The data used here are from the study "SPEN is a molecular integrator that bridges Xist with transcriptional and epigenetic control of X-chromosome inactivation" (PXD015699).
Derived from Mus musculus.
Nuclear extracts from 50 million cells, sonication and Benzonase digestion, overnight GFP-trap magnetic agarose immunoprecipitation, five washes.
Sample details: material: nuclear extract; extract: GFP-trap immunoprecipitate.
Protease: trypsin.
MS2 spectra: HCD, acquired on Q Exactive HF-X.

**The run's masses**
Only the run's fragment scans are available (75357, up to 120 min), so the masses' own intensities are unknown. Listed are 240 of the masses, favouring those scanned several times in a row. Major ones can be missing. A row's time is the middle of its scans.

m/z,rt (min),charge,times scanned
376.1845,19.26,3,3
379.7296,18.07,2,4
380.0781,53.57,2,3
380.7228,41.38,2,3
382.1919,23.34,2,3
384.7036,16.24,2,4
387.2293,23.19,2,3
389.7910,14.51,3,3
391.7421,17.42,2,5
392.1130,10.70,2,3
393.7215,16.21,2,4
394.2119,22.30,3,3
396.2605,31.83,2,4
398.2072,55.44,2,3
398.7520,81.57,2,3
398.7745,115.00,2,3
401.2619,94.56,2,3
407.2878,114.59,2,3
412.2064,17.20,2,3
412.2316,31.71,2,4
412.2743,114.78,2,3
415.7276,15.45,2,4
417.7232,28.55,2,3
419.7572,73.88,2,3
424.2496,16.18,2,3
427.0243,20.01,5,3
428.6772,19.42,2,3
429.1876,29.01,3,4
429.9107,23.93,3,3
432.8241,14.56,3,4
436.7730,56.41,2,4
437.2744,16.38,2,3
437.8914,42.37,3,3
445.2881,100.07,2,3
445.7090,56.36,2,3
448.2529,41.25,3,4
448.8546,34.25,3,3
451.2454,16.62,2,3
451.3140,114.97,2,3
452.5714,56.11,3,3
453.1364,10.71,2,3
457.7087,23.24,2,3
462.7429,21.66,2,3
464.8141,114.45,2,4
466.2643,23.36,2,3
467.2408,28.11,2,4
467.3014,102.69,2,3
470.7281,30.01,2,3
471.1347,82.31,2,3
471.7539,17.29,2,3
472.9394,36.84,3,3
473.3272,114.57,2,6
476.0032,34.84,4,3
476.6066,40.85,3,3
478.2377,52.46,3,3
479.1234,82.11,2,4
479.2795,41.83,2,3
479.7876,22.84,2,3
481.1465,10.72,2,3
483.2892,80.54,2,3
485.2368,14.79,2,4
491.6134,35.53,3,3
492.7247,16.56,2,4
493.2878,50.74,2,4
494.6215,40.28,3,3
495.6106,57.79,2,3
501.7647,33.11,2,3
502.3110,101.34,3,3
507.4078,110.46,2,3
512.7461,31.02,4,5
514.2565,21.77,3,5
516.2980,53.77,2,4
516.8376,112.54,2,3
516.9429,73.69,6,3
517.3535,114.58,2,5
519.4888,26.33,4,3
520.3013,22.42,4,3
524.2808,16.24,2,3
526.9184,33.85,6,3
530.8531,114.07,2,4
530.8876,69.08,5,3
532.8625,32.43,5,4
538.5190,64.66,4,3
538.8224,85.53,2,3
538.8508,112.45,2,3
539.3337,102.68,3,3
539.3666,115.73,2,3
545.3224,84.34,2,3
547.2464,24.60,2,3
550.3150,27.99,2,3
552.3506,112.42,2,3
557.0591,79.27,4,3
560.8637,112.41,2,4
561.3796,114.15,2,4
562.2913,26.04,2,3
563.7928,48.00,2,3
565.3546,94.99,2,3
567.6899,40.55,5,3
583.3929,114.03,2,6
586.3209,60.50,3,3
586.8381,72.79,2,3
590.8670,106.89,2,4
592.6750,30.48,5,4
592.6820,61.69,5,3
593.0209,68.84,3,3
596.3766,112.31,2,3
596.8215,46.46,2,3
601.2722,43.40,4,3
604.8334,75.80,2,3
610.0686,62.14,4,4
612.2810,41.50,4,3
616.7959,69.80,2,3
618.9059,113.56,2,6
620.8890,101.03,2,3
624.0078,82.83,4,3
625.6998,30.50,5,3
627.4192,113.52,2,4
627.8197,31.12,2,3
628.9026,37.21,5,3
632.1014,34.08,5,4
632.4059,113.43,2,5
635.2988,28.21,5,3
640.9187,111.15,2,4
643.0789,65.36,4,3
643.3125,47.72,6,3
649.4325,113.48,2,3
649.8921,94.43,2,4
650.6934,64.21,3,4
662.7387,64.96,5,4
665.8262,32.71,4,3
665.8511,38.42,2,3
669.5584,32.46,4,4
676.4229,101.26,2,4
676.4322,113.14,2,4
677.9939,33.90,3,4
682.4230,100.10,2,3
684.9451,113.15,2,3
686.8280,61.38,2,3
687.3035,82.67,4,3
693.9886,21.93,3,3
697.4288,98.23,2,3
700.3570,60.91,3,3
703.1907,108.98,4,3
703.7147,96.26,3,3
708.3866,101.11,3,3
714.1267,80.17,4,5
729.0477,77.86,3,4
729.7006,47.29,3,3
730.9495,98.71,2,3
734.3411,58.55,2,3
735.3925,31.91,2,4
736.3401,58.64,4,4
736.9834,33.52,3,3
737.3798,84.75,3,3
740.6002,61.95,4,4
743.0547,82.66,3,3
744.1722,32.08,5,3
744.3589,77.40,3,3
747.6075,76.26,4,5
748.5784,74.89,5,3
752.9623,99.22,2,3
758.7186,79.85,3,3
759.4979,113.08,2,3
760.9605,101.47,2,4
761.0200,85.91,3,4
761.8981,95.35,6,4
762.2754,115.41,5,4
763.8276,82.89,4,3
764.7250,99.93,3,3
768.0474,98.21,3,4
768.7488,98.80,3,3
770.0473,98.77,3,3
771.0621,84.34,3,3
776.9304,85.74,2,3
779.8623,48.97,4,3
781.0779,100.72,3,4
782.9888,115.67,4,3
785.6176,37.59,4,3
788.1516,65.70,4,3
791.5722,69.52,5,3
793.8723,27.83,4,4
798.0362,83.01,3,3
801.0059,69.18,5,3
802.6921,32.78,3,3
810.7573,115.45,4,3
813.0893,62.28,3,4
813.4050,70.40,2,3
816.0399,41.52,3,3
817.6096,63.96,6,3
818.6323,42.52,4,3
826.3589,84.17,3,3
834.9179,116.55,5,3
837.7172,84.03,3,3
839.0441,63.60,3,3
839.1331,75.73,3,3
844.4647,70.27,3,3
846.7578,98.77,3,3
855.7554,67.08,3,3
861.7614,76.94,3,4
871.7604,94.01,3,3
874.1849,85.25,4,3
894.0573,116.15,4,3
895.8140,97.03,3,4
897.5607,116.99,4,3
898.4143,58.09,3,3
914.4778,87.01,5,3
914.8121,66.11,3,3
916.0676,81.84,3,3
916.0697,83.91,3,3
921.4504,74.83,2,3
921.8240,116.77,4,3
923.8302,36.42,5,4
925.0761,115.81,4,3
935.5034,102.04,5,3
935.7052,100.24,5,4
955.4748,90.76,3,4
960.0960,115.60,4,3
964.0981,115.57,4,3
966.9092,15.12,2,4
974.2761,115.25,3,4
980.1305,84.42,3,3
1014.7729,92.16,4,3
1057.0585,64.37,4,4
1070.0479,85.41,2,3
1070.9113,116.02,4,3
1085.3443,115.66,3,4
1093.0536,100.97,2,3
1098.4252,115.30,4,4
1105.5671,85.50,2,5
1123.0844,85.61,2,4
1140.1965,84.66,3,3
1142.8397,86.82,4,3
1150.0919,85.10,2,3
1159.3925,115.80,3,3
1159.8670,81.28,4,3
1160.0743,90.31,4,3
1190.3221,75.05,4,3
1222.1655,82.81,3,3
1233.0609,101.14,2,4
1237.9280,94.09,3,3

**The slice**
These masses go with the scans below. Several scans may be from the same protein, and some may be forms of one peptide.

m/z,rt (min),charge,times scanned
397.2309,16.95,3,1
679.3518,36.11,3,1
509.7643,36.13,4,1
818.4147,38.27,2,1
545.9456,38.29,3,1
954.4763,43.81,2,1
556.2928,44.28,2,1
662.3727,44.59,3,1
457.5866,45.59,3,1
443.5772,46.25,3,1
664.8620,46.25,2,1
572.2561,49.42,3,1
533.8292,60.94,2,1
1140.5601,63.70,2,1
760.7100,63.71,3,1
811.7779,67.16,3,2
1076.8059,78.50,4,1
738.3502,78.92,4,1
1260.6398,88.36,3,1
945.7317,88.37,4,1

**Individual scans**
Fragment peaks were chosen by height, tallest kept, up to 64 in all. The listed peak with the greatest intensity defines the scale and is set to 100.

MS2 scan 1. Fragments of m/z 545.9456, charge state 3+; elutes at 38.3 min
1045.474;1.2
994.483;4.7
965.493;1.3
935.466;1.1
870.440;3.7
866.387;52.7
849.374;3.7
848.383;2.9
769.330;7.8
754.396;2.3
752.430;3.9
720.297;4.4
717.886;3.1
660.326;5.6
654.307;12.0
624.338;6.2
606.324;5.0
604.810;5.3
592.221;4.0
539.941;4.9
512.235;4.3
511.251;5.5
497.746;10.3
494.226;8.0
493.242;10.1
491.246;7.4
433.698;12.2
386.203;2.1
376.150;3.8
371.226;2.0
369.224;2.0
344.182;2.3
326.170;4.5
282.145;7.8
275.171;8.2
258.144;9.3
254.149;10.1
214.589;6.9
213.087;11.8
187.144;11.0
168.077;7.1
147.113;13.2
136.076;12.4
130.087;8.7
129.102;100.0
Explained peaks: y1+ = 147.113 | y2+ = 275.171 | y4+ = 491.246 | y5+ = 654.307 | y6+ = 769.330 | y7+ = 866.387 | y7++ = 433.698 | y8+ = 994.483 | y8++ = 497.746 | y10++ = 604.810 | y1-H2O+ = 129.102 | y1-NH3+ = 130.087 | y2-NH3+ = 258.144 | y3-H2O+ = 386.203 | y7-H2O+ = 848.383 | y11-H2O++ = 660.326 | b2-H2O+ = 168.077 | b3-NH3+ = 282.145 | b5-H2O+ = 511.251 | b5-NH3+ = 512.235 | b6-H2O+ = 624.338 | b7-H2O+ = 752.430 | b9-NH3+ = 965.493 | p-H2O+++ = 539.941 | PD internal = 213.087 | LET-H2O internal = 326.170 | LET internal = 344.182 | PDY internal = 376.150 | PDYSE internal = 592.221 | imm Y = 136.076
Likeliest peptide: QGLETLKPDYSEQK
Assignment confidence: 99%
Protein: FMR1-interacting protein NUFIP2 (Nufip2, Q5F2E7)

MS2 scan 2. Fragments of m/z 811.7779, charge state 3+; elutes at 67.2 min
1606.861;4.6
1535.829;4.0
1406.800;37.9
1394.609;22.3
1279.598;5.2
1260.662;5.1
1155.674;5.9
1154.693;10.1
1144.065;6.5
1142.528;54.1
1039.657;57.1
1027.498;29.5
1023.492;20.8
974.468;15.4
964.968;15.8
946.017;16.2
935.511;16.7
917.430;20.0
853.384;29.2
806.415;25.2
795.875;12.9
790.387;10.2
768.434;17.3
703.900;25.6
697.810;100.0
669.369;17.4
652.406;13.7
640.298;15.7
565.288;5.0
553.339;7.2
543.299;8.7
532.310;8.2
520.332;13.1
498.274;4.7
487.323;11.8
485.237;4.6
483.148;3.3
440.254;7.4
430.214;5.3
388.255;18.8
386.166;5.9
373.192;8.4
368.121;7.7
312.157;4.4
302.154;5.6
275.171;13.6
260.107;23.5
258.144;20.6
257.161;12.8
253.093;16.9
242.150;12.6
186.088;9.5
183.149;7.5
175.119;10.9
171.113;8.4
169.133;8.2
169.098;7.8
Explained peaks: y5+ = 532.310 | y6+ = 669.369 | y7+ = 768.434 | y13+ = 1406.800 | y13++ = 703.900 | y14+ = 1535.829 | y15+ = 1606.861 | y18++ = 946.017 | b2+ = 171.113 | b3+ = 302.154 | b4+ = 430.214 | b5+ = 543.299 | y5-NH3++ = 258.144 | IMQ internal = 373.192 | GQAE internal = 386.166
Likeliest peptide: GIMQLVGQAEPESVLLVHGEAKK
Assignment confidence: 90%
Protein: Integrator complex subunit 11 (Ints11, Q9CWS4)

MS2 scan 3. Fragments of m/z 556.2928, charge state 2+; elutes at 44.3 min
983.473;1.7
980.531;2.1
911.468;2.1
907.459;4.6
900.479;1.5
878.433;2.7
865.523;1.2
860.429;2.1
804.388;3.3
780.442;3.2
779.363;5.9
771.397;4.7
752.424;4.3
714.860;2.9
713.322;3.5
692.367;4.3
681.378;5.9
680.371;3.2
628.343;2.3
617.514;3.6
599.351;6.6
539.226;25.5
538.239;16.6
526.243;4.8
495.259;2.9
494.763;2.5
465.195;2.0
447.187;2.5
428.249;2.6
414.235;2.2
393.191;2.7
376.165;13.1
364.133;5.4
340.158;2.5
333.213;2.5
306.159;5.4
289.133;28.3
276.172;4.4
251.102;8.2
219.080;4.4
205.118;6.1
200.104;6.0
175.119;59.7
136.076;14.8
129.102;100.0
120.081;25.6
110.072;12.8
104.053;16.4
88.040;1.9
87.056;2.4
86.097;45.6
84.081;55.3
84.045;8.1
Explained peaks: y2+ = 205.118 | y3+ = 333.213 | y8+ = 983.473 | b6+ = 779.363 | b7+ = 907.459 | y1-H2O+ = 88.040 | b8-H2O++ = 494.763 | b8-NH3++ = 495.259 | imm K-NH3 = 84.081 | imm F = 120.081
Likeliest peptide: KWTDTFKVS
Assignment confidence: 30%
Protein: Bromodomain adjacent to zinc finger domain protein 2B (Baz2b, A2AUY4), if the peptide is right

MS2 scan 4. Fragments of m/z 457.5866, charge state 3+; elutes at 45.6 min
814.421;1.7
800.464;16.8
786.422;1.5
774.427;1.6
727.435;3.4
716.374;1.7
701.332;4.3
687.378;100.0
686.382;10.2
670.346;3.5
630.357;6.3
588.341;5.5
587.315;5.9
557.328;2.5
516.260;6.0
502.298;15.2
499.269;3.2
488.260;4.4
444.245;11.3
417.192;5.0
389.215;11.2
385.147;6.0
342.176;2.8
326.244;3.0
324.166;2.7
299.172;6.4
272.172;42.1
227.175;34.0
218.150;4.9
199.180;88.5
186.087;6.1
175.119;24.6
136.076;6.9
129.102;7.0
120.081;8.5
Explained peaks: y2+ = 218.150 | y4+ = 444.245 | y5+ = 557.328 | y7+ = 727.435 | b3+ = 417.192 | b4+ = 516.260 | b7+ = 814.421 | y1-H2O+ = 129.102
Likeliest peptide: REMVQGLLPEAK
Assignment confidence: 90%
Protein: Integrator complex subunit 11 (Ints11, Q9CWS4)

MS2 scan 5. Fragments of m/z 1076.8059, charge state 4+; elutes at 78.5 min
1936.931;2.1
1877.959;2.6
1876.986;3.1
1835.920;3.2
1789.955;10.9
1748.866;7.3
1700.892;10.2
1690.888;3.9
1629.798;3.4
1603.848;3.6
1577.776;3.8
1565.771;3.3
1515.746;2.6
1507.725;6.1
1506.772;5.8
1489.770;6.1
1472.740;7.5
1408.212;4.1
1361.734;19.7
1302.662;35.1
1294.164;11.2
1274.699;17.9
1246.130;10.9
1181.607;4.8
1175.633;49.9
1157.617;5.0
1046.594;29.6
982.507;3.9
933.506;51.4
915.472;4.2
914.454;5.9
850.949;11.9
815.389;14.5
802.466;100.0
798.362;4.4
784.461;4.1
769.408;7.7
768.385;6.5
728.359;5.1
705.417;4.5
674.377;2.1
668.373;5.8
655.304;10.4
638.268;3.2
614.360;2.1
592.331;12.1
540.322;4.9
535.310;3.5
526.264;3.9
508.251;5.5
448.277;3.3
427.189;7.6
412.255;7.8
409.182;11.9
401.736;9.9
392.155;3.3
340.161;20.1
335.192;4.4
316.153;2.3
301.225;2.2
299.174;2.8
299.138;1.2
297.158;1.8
Explained peaks: y3+ = 335.192 | y4+ = 448.277 | y5+ = 535.310 | y6+ = 592.331 | y7+ = 705.417 | y8+ = 802.466 | y8++ = 401.736 | y9+ = 933.506 | y10+ = 1046.594 | y11+ = 1175.633 | y12+ = 1274.699 | y13+ = 1361.734 | y14+ = 1489.770 | y15+ = 1603.848 | y16+ = 1700.892 | y16++ = 850.949 | b4+ = 412.255 | b5+ = 540.322 | b6+ = 668.373 | b7+ = 769.408 | b13+ = 1506.772 | b14+ = 1577.776 | b15+ = 1690.888 | b16+ = 1789.955 | b17+ = 1876.986 | b21++ = 1181.607 | b22++ = 1246.130 | b23++ = 1302.662 | b25++ = 1408.212 | b27++ = 1515.746 | b29++ = 1629.798 | y8-H2O+ = 784.461 | y11-H2O+ = 1157.617 | y14-NH3+ = 1472.740 | b23-NH3++ = 1294.164 | GIQ internal = 299.174 | SVE internal = 316.153 | PNQ internal = 340.161 | PNQSV internal = 526.264 | PNQSVE internal = 655.304
Likeliest peptide: LGIQQQTSPYFKDALVSKDQNELPNQSVEIMPLGSLTSK
Assignment confidence: 99%
Protein: Fanconi-associated nuclease 1 (Fan1, Q69ZT1)

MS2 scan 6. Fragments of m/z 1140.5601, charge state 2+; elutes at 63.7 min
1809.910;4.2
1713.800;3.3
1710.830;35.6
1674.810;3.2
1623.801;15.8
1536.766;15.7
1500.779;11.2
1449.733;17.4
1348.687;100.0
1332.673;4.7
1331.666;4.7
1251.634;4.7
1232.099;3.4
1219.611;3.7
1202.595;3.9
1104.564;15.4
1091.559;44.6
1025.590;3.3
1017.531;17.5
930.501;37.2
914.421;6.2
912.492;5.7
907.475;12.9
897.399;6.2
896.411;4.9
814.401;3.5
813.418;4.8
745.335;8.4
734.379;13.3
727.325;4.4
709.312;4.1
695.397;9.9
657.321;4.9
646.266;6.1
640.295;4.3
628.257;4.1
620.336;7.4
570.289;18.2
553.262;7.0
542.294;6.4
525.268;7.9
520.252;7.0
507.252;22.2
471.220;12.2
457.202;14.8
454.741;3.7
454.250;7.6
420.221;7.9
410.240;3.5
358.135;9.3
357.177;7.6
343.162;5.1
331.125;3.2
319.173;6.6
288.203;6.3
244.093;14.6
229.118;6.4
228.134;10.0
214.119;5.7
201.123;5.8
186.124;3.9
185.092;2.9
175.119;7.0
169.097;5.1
Explained peaks: y1+ = 175.119 | y3+ = 319.173 | y4+ = 420.221 | y5+ = 507.252 | y6+ = 620.336 | y7+ = 734.379 | y9+ = 930.501 | y10+ = 1017.531 | y11+ = 1104.564 | y12+ = 1251.634 | y13+ = 1348.687 | y14+ = 1449.733 | y15+ = 1536.766 | y16+ = 1623.801 | y17+ = 1710.830 | y18+ = 1809.910 | b2+ = 228.134 | b3+ = 357.177 | b4+ = 471.220 | b5+ = 570.289 | b6+ = 657.321 | y9-H2O+ = 912.492 | y13-NH3+ = 1331.666 | b5-NH3+ = 553.262 | b6-NH3+ = 640.295 | b7-NH3+ = 727.325 | b9-H2O+ = 914.421 | a5+ = 542.294 | SP internal = 185.092 | NV-CO internal = 186.124 | LS internal = 201.123 | NV internal = 214.119 | NE internal = 244.093 | ENV internal = 343.162 | NEN internal = 358.135 | NENV internal = 457.202 | y13-NH3+ isotope = 1332.673
Likeliest peptide: INENVSSSTPFSSPVNLSTSGR
Assignment confidence: 99%
Protein: Bromodomain adjacent to zinc finger domain protein 2B (Baz2b, A2AUY4)

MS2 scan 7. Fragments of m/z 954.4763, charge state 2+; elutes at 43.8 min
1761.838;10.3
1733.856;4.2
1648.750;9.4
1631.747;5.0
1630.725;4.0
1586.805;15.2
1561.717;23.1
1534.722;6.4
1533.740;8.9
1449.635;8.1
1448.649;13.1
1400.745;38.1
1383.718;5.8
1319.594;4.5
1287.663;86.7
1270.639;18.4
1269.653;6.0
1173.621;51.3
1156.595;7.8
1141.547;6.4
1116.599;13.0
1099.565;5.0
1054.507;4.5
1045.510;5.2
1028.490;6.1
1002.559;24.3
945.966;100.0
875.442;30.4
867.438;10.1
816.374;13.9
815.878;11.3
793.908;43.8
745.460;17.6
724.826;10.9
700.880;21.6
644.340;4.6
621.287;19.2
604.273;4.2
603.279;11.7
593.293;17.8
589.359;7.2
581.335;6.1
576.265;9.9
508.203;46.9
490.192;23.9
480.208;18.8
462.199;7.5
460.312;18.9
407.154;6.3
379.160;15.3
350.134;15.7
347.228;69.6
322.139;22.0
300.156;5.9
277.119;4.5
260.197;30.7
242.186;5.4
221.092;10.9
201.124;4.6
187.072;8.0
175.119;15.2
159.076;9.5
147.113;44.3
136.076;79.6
Explained peaks: y1+ = 147.113 | y2+ = 260.197 | y3+ = 347.228 | y4+ = 460.312 | y5+ = 589.359 | y6+ = 745.460 | y9+ = 1002.559 | y10+ = 1116.599 | y11+ = 1173.621 | y12+ = 1287.663 | y12++ = 644.340 | y13+ = 1400.745 | y13++ = 700.880 | y15+ = 1586.805 | y15++ = 793.908 | y16++ = 875.442 | b2+ = 159.076 | b3+ = 322.139 | b4+ = 379.160 | b5+ = 508.203 | b6+ = 621.287 | b13+ = 1319.594 | b14+ = 1448.649 | b14++ = 724.826 | b15+ = 1561.717 | b16+ = 1648.750 | b17+ = 1761.838 | y2-H2O+ = 242.186 | y10-NH3+ = 1099.565 | y11-NH3+ = 1156.595 | y12-H2O+ = 1269.653 | y12-NH3+ = 1270.639 | y13-NH3+ = 1383.718 | b5-H2O+ = 490.192 | b6-H2O+ = 603.279 | b16-H2O++ = 815.878 | b16-NH3++ = 816.374 | a5+ = 480.208 | a6+ = 593.293 | p-NH3++ = 945.966 | GE internal = 187.072 | IS internal = 201.124 | GY internal = 221.092 | GEI internal = 300.156 | YGE internal = 350.134 | GYGE internal = 407.154 | imm Y = 136.076
Likeliest peptide: TGYGEINGNAGEREISLK
Assignment confidence: 99%
Protein: FMR1-interacting protein NUFIP2 (Nufip2, Q5F2E7)

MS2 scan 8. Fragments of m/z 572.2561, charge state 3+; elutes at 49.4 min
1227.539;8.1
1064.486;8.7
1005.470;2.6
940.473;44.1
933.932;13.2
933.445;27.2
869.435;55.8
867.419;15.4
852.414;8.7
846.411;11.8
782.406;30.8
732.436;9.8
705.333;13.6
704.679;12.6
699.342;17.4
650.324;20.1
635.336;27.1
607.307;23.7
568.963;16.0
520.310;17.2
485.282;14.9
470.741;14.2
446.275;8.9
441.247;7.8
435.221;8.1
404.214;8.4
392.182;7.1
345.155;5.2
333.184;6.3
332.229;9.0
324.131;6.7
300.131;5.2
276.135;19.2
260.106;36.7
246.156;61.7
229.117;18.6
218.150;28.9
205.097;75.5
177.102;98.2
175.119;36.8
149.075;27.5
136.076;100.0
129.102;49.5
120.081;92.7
Explained peaks: y2+ = 218.150 | y4+ = 404.214 | y7+ = 699.342 | y8+ = 846.411 | y9+ = 933.445 | y10+ = 1064.486 | y11+ = 1227.539 | b2+ = 260.106 | y1-H2O+ = 129.102 | HAD internal = 324.131 | VEY internal = 392.182 | imm F = 120.081 | imm Y = 136.076
Likeliest peptide: MQVEYMSFSAHADAK
Assignment confidence: 99%
Protein: Integrator complex subunit 11 (Ints11, Q9CWS4)

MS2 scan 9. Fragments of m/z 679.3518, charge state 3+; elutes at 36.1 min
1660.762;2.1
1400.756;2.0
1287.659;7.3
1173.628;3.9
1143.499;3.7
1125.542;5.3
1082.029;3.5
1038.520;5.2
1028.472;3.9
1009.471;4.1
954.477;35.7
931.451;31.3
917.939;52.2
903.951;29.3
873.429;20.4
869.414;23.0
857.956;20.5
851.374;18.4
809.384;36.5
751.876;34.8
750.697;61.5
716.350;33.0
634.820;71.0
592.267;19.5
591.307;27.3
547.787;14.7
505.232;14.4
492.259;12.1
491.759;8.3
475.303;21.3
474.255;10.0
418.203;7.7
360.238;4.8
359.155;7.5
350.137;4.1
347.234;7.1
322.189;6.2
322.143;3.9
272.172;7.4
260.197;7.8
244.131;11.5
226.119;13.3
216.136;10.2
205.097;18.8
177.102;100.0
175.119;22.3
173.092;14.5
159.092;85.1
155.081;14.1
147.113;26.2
Relative to scan 7, the neutral mass is about 128.10 Da heavier. Recurring here: scan 7's y1+, y2+, y3+, y11+, y12+ and y13+.
Explained peaks: y1+ = 147.113 | y2+ = 260.197 | y3+ = 347.234 | y11+ = 1173.628 | y12+ = 1287.659 | y13+ = 1400.756 | y17++ = 903.951 | y18++ = 954.477
Likeliest peptide: KTGYGEINGNAGEREISLK
Assignment confidence: 90%
Protein: FMR1-interacting protein NUFIP2 (Nufip2, Q5F2E7)

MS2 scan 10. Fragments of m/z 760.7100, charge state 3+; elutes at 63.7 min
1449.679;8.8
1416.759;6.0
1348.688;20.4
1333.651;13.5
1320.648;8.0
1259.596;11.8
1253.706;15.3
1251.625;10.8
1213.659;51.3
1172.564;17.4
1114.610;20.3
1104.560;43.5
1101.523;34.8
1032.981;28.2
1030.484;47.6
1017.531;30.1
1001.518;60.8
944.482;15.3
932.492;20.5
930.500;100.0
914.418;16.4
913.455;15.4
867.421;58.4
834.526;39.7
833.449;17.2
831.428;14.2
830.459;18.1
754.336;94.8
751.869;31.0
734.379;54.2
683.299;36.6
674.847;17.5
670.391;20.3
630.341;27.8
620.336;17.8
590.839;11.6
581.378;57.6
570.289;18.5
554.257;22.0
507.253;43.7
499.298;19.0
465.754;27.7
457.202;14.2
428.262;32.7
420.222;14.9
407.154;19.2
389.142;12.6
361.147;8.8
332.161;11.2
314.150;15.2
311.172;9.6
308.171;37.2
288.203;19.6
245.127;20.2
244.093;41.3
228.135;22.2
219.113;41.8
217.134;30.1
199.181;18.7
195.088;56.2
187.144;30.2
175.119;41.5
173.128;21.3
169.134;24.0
The same neutral mass as scan 6, at another charge and at about the same time. The peaks in common include that scan's y5+, y6+, y7+, y9+, y10+, y11+, y12+ and y13+.
Explained peaks: y1+ = 175.119 | y4+ = 420.222 | y5+ = 507.253 | y6+ = 620.336 | y7+ = 734.379 | y8+ = 833.449 | y9+ = 930.500 | y9++ = 465.754 | y10+ = 1017.531 | y11+ = 1104.560 | y12+ = 1251.625 | y13+ = 1348.688 | y13++ = 674.847 | b2+ = 228.135 | b5+ = 570.289 | y5-H2O++ = 245.127 | b9-H2O+ = 914.418 | PVN internal = 311.172 | PFS-H2O internal = 314.150 | PFS internal = 332.161 | NENV internal = 457.202
Likeliest peptide: INENVSSSTPFSSPVNLSTSGR
Assignment confidence: 99%
Protein: Bromodomain adjacent to zinc finger domain protein 2B (Baz2b, A2AUY4)
Another precursor seems to contribute: ENYLGNSLMAPVGR, charge 2, m/z 760.88; its peaks: b2+ = 244.093 | b3+ = 407.154 | y4+ = 428.262 | y5+ = 499.298 | y6+ = 630.341 | y8+ = 830.459 | y10+ = 1001.518 | y11+ = 1114.610

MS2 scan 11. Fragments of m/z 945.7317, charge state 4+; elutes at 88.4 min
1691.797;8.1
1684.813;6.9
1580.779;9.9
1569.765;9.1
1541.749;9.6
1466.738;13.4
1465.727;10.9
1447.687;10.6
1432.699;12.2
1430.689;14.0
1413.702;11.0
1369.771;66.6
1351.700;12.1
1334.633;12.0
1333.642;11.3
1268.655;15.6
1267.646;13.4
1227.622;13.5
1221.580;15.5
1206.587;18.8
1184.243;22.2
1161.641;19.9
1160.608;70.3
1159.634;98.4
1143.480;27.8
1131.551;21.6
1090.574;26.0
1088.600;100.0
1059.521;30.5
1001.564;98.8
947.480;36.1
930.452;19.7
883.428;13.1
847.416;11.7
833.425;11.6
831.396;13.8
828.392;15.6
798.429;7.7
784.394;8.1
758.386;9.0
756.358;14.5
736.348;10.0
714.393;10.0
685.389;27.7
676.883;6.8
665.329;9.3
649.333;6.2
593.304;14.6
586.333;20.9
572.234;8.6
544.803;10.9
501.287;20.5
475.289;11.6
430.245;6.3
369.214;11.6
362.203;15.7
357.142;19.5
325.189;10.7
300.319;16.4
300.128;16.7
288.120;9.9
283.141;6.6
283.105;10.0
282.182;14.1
Explained peaks: y4+ = 362.203 | y5+ = 475.289 | y10+ = 1001.564 | y10++ = 501.287 | y11+ = 1088.600 | y11++ = 544.803 | y12+ = 1159.634 | y14+ = 1369.771 | y14++ = 685.389 | b3+ = 288.120 | b9+ = 831.396 | b10+ = 930.452 | y14-NH3++ = 676.883 | b4-H2O+ = 357.142 | b6-H2O+ = 572.234 | b11-H2O+ = 1059.521 | PLA internal = 282.182 | NPL internal = 325.189 | PLAS internal = 369.214
Likeliest peptide: ADTSSQGALVFLSKDYEIENQNPLASPTNTLLGSAK
Assignment confidence: 90%
Protein: FMR1-interacting protein NUFIP2 (Nufip2, Q5F2E7)

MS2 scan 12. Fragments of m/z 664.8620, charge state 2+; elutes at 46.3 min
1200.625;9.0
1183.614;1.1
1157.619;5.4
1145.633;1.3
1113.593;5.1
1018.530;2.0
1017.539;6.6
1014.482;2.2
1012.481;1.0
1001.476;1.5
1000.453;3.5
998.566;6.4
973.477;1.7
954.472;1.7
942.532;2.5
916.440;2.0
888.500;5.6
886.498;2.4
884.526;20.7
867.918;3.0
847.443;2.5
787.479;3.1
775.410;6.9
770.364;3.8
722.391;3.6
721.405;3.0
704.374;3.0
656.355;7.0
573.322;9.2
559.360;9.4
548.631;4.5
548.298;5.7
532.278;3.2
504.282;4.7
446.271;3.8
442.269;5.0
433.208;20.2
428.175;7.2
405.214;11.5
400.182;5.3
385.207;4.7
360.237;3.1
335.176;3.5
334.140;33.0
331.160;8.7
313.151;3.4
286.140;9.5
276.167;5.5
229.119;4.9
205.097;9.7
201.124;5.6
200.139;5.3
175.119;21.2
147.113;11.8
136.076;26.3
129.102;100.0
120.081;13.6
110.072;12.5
Explained peaks: y1+ = 175.119 | y2+ = 276.167 | y4+ = 446.271 | y5+ = 559.360 | y7+ = 787.479 | y8+ = 884.526 | y9+ = 998.566 | y10+ = 1113.593 | y11+ = 1200.625 | b3+ = 331.160 | b7+ = 770.364 | b9+ = 954.472 | y10-H2O++ = 548.298 | y11-NH3+ = 1183.614 | b3-H2O+ = 313.151 | b4-NH3+ = 428.175 | p-NH3++ = 656.355
Likeliest peptide: KSDNPLDIAVTR
Assignment confidence: 99%
Protein: Bromodomain adjacent to zinc finger domain protein 2B (Baz2b, A2AUY4)

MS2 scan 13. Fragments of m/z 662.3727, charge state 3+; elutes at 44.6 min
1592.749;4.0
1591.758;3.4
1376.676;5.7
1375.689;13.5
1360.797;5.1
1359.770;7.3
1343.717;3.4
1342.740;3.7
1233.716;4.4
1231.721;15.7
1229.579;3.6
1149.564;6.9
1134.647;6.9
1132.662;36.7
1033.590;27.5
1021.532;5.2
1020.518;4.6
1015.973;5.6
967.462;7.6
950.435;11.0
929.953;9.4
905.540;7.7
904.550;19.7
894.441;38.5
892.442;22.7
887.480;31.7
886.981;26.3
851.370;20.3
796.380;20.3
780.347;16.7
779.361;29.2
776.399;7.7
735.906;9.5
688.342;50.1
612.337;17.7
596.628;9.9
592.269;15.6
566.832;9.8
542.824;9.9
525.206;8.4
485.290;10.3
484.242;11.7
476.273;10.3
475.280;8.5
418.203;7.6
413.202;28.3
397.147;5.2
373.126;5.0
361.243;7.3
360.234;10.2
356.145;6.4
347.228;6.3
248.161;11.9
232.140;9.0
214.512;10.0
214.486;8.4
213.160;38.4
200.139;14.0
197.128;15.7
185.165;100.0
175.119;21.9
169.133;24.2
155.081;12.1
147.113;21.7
Explained peaks: y1+ = 147.113 | y3+ = 347.228 | y4+ = 475.280 | y8+ = 904.550 | y9+ = 1033.590 | y10+ = 1132.662 | y10++ = 566.832 | y11+ = 1231.721 | y12+ = 1359.770 | y16++ = 886.981 | b2+ = 213.160 | y12-NH3+ = 1342.740 | y13-NH3++ = 735.906 | a2+ = 185.165 | y16++ isotope = 887.480
Likeliest peptide: VLNGNQQVVETSLKQTVK
Assignment confidence: 99%
Protein: FMR1-interacting protein NUFIP2 (Nufip2, Q5F2E7)
Another precursor seems to contribute: KAPVTDPEEKLGMDDLTK, charge 3, m/z 663.01; its peaks: b2+ = 200.139 | y2+ = 248.161 | y3+ = 361.243 | y4+ = 476.273 | b6+ = 612.337 | y7+ = 779.361 | y8+ = 892.442 | y14+ = 1591.758

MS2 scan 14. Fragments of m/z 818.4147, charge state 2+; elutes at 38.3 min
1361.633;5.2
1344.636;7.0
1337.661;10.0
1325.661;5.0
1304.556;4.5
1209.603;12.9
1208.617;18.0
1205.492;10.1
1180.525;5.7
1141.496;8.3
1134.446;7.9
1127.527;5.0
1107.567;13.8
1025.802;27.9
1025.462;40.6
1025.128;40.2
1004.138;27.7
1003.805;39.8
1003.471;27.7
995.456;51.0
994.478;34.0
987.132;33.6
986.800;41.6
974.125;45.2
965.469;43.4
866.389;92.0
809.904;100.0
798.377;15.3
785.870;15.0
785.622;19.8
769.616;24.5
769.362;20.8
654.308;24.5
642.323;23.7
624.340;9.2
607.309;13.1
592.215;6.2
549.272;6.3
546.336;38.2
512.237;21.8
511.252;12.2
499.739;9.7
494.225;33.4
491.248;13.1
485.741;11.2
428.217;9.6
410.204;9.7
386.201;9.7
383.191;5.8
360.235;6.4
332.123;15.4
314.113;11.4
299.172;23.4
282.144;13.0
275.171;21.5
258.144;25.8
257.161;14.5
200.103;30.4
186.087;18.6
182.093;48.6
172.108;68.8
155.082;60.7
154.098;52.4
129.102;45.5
The same neutral mass as scan 1, at another charge and at about the same time. The peaks in common include that scan's y2+, y4+, y5+, y7+ and y8+.
Explained peaks: y2+ = 275.171 | y4+ = 491.248 | y5+ = 654.308 | y7+ = 866.389 | y8+ = 994.478 | y9+ = 1107.567 | y10+ = 1208.617 | y11+ = 1337.661 | b2+ = 186.087 | b3+ = 299.172 | b4+ = 428.217 | y1-H2O+ = 129.102 | y2-H2O+ = 257.161 | y2-NH3+ = 258.144 | y3-H2O+ = 386.201 | b3-NH3+ = 282.144 | b4-H2O+ = 410.204 | b5-H2O+ = 511.252 | b5-NH3+ = 512.237 | b6-H2O+ = 624.340 | b12-NH3+ = 1344.636 | p-NH3++ = 809.904
Likeliest peptide: QGLETLKPDYSEQK
Assignment confidence: 99%
Protein: FMR1-interacting protein NUFIP2 (Nufip2, Q5F2E7)

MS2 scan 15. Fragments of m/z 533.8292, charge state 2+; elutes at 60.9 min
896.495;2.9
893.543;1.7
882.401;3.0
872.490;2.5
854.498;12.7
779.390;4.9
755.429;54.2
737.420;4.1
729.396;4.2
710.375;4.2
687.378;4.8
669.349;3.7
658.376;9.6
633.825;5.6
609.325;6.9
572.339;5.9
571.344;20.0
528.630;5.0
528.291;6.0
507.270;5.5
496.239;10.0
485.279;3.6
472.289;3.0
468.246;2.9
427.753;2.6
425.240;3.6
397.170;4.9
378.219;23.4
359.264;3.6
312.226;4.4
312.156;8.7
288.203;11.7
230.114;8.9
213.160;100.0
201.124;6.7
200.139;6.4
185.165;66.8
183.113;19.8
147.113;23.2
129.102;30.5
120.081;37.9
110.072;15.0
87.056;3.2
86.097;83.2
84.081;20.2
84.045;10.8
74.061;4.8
Explained peaks: y1+ = 147.113 | y3+ = 359.264 | y5+ = 571.344 | y6+ = 658.376 | y7+ = 755.429 | y7++ = 378.219 | y8+ = 854.498 | y8++ = 427.753 | b2+ = 213.160 | b3+ = 312.226 | y1-H2O+ = 129.102 | y7-H2O+ = 737.420 | a2+ = 185.165 | PDV internal = 312.156 | PSPD internal = 397.170 | PDVL internal = 425.240 | PSPDV internal = 496.239 | PSPDVL internal = 609.325 | imm K-NH3 = 84.081 | imm L/I = 86.097
Likeliest peptide: LVVPSPDVLK
Assignment confidence: 99%
Protein: Bromodomain adjacent to zinc finger domain protein 2B (Baz2b, A2AUY4)

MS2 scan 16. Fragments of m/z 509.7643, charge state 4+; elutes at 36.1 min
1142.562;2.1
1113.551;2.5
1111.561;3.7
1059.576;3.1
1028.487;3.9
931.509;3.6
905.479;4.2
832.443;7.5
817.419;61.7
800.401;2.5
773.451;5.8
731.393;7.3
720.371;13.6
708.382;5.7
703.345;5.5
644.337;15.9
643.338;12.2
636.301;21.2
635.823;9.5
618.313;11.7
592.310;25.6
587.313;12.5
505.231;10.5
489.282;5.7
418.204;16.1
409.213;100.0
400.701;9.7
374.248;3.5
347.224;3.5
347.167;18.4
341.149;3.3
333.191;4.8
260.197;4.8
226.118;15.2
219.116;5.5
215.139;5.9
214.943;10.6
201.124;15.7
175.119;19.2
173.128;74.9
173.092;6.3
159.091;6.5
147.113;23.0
Compared with scan 7, this peptide measures about 128.09 Da heavier. Shared peaks include scan 7's y1+, y2+, y3+ and y12++. Moved by the same mass: scan 7's b5+ to 636.301 (b6+ here).
Explained peaks: y1+ = 147.113 | y2+ = 260.197 | y3+ = 347.224 | y8+ = 931.509 | y11++ = 587.313 | y12++ = 644.337 | b6+ = 636.301 | y12-NH3++ = 635.823
Likeliest peptide: KTGYGEINGNAGEREISLK
Assignment confidence: 90%
Protein: FMR1-interacting protein NUFIP2 (Nufip2, Q5F2E7)

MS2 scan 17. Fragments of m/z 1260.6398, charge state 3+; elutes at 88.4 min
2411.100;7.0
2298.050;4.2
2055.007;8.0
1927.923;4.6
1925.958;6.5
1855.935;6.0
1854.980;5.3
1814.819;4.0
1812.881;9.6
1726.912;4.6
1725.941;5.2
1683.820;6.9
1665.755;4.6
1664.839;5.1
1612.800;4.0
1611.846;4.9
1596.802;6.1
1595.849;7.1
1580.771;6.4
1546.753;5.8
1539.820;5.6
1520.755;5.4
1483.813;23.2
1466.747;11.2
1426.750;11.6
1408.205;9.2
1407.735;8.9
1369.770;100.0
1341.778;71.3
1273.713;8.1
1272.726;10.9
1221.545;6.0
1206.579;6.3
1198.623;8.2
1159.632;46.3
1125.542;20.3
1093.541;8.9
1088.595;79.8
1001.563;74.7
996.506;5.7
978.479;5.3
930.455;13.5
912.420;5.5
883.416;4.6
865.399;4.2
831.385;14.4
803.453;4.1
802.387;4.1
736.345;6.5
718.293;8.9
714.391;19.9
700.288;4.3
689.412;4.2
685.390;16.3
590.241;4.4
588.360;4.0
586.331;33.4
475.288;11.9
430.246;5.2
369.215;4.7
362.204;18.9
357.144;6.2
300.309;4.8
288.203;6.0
Same neutral mass as scan 11, in a different charge state and at about the same time. The peaks in common include scan 11's b10+, y4+, y5+, y10+, y11+, y12+, y14+ and y14++.
Explained peaks: y4+ = 362.204 | y5+ = 475.288 | y6+ = 588.360 | y7+ = 689.412 | y8+ = 803.453 | y10+ = 1001.563 | y11+ = 1088.595 | y12+ = 1159.632 | y13+ = 1272.726 | y14+ = 1369.770 | y14++ = 685.390 | y15+ = 1483.813 | y16+ = 1611.846 | y17+ = 1725.941 | y18+ = 1854.980 | y30++ = 1595.849 | y34+++ = 1198.623 | b6+ = 590.241 | b8+ = 718.293 | b9+ = 831.385 | b10+ = 930.455 | b15+ = 1520.755 | b16+ = 1683.820 | b17+ = 1812.881 | b18+ = 1925.958 | b19+ = 2055.007 | b22+ = 2411.100 | y27-NH3++ = 1466.747 | b4-H2O+ = 357.144 | b8-H2O+ = 700.288 | PLAS internal = 369.215
Likeliest peptide: ADTSSQGALVFLSKDYEIENQNPLASPTNTLLGSAK
Assignment confidence: 99%
Protein: FMR1-interacting protein NUFIP2 (Nufip2, Q5F2E7)

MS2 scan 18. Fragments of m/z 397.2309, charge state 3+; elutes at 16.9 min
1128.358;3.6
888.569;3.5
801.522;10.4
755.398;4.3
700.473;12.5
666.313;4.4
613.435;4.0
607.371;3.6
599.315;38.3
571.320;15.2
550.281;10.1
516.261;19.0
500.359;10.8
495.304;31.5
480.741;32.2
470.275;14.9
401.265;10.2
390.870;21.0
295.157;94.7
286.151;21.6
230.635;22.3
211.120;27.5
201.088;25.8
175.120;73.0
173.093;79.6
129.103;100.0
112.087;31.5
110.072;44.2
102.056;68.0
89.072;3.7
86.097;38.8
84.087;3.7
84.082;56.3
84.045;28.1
Explained peaks: y4+ = 500.359 | y6+ = 700.473 | y7+ = 801.522 | y7++ = 401.265 | y9++ = 495.304 | b2+ = 201.088 | y1-H2O+ = 129.103 | a2+ = 173.093 | imm E-H2O = 84.045 | imm K-NH3 = 84.082 | imm L/I = 86.097 | imm E = 102.056
Likeliest peptide: AESTTSIKKPK
Assignment confidence: 99%
Protein: Bromodomain adjacent to zinc finger domain protein 2B (Baz2b, A2AUY4)

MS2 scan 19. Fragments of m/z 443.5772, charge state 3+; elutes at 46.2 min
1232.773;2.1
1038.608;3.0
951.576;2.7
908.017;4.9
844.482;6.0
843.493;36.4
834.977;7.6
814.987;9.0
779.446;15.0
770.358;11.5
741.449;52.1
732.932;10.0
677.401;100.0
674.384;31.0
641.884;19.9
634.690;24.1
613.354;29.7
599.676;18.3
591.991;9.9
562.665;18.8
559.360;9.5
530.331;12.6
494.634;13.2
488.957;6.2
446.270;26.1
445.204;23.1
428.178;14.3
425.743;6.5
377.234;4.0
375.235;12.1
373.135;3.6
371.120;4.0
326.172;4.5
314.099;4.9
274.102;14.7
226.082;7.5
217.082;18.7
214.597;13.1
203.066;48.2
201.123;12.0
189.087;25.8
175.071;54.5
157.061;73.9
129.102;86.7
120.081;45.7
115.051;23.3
The same neutral mass as scan 12, at another charge and at about the same time. Recurring here: scan 12's b7+, y4+ and y5+.
Explained peaks: y3+ = 375.235 | y4+ = 446.270 | y5+ = 559.360 | y6+ = 674.384 | b4+ = 445.204 | b7+ = 770.358 | b4-NH3+ = 428.178
Likeliest peptide: KSDNPLDIAVTR
Assignment confidence: 90%
Protein: Bromodomain adjacent to zinc finger domain protein 2B (Baz2b, A2AUY4)

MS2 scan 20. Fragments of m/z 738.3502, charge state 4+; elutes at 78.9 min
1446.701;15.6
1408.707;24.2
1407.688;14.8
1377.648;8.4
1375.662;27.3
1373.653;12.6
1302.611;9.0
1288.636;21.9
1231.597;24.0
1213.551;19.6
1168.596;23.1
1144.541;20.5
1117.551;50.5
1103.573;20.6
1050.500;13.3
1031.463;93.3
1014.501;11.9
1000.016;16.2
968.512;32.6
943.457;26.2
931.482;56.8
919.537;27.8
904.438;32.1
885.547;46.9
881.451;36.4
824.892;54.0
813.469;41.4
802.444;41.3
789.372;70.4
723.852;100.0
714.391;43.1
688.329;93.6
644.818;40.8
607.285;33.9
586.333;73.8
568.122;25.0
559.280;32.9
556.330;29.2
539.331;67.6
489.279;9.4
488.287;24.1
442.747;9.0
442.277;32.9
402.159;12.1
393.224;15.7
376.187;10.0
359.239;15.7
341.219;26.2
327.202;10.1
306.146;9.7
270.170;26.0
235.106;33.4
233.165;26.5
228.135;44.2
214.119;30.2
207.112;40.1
Explained peaks: y3+ = 359.239 | y4+ = 488.287 | y7+ = 802.444 | y8+ = 931.482 | y9+ = 1117.551 | y9++ = 559.280 | y11+ = 1288.636 | y11++ = 644.818 | y12+ = 1375.662 | y12++ = 688.329 | y13+ = 1446.701 | y13++ = 723.852 | y14++ = 789.372 | y15++ = 824.892 | b2+ = 235.106 | b3+ = 306.146 | b10+ = 1031.463 | b11+ = 1144.541 | b12+ = 1231.597 | b13+ = 1302.611 | b14+ = 1373.653 | b12-H2O+ = 1213.551 | b12-H2O++ = 607.285 | a2+ = 207.112 | AAA internal = 214.119
Likeliest peptide: YAAAAHMLSDISAAMASGNWEDAKELAR
Assignment confidence: 99%
Protein: Fanconi-associated nuclease 1 (Fan1, Q69ZT1)

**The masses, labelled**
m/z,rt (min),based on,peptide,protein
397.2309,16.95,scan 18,AESTTSIKKPK,Baz2b
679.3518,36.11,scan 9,KTGYGEINGNAGEREISLK,Nufip2
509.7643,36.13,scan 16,KTGYGEINGNAGEREISLK,Nufip2
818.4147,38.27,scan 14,QGLETLKPDYSEQK,Nufip2
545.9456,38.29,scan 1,QGLETLKPDYSEQK,Nufip2
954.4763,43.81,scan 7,TGYGEINGNAGEREISLK,Nufip2
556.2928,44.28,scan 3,KWTDTFKVS (only a guess),"Baz2b, if the peptide is right"
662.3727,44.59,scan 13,VLNGNQQVVETSLKQTVK,Nufip2
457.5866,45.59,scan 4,REMVQGLLPEAK,Ints11
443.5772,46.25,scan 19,KSDNPLDIAVTR,Baz2b
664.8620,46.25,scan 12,KSDNPLDIAVTR,Baz2b
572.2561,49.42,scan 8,MQVEYMSFSAHADAK,Ints11
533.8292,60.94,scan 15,LVVPSPDVLK,Baz2b
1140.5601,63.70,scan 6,INENVSSSTPFSSPVNLSTSGR,Baz2b
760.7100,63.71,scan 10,INENVSSSTPFSSPVNLSTSGR,Baz2b
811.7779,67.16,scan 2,GIMQLVGQAEPESVLLVHGEAKK,Ints11
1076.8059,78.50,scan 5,LGIQQQTSPYFKDALVSKDQNELPNQSVEIMPLGSLTSK,Fan1
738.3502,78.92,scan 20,YAAAAHMLSDISAAMASGNWEDAKELAR,Fan1
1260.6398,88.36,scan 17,ADTSSQGALVFLSKDYEIENQNPLASPTNTLLGSAK,Nufip2
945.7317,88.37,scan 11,ADTSSQGALVFLSKDYEIENQNPLASPTNTLLGSAK,Nufip2

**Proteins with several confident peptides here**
- Scans 1, 7, 9, 11, 13, 14, 16 and 17: 5 peptides of FMR1-interacting protein NUFIP2 (Nufip2, Q5F2E7). These scans cover residues 92-110, 124-141, 256-269 and 601-636 of its 692 residues.
- Scans 2, 4 and 8: 3 peptides of Integrator complex subunit 11 (Ints11, Q9CWS4). These scans cover residues 382-419 and 463-474 of its 600 residues.
- Scans 5 and 20: 2 peptides of Fanconi-associated nuclease 1 (Fan1, Q69ZT1). These scans cover residues 121-159 and 608-635 of its 1020 residues.
- Scans 6, 10, 12, 15, 18 and 19: 4 peptides of Bromodomain adjacent to zinc finger domain protein 2B (Baz2b, A2AUY4). These scans cover residues 354-363, 472-493, 1785-1796 and 2004-2014 of its 2123 residues. Scan 3 may belong here too.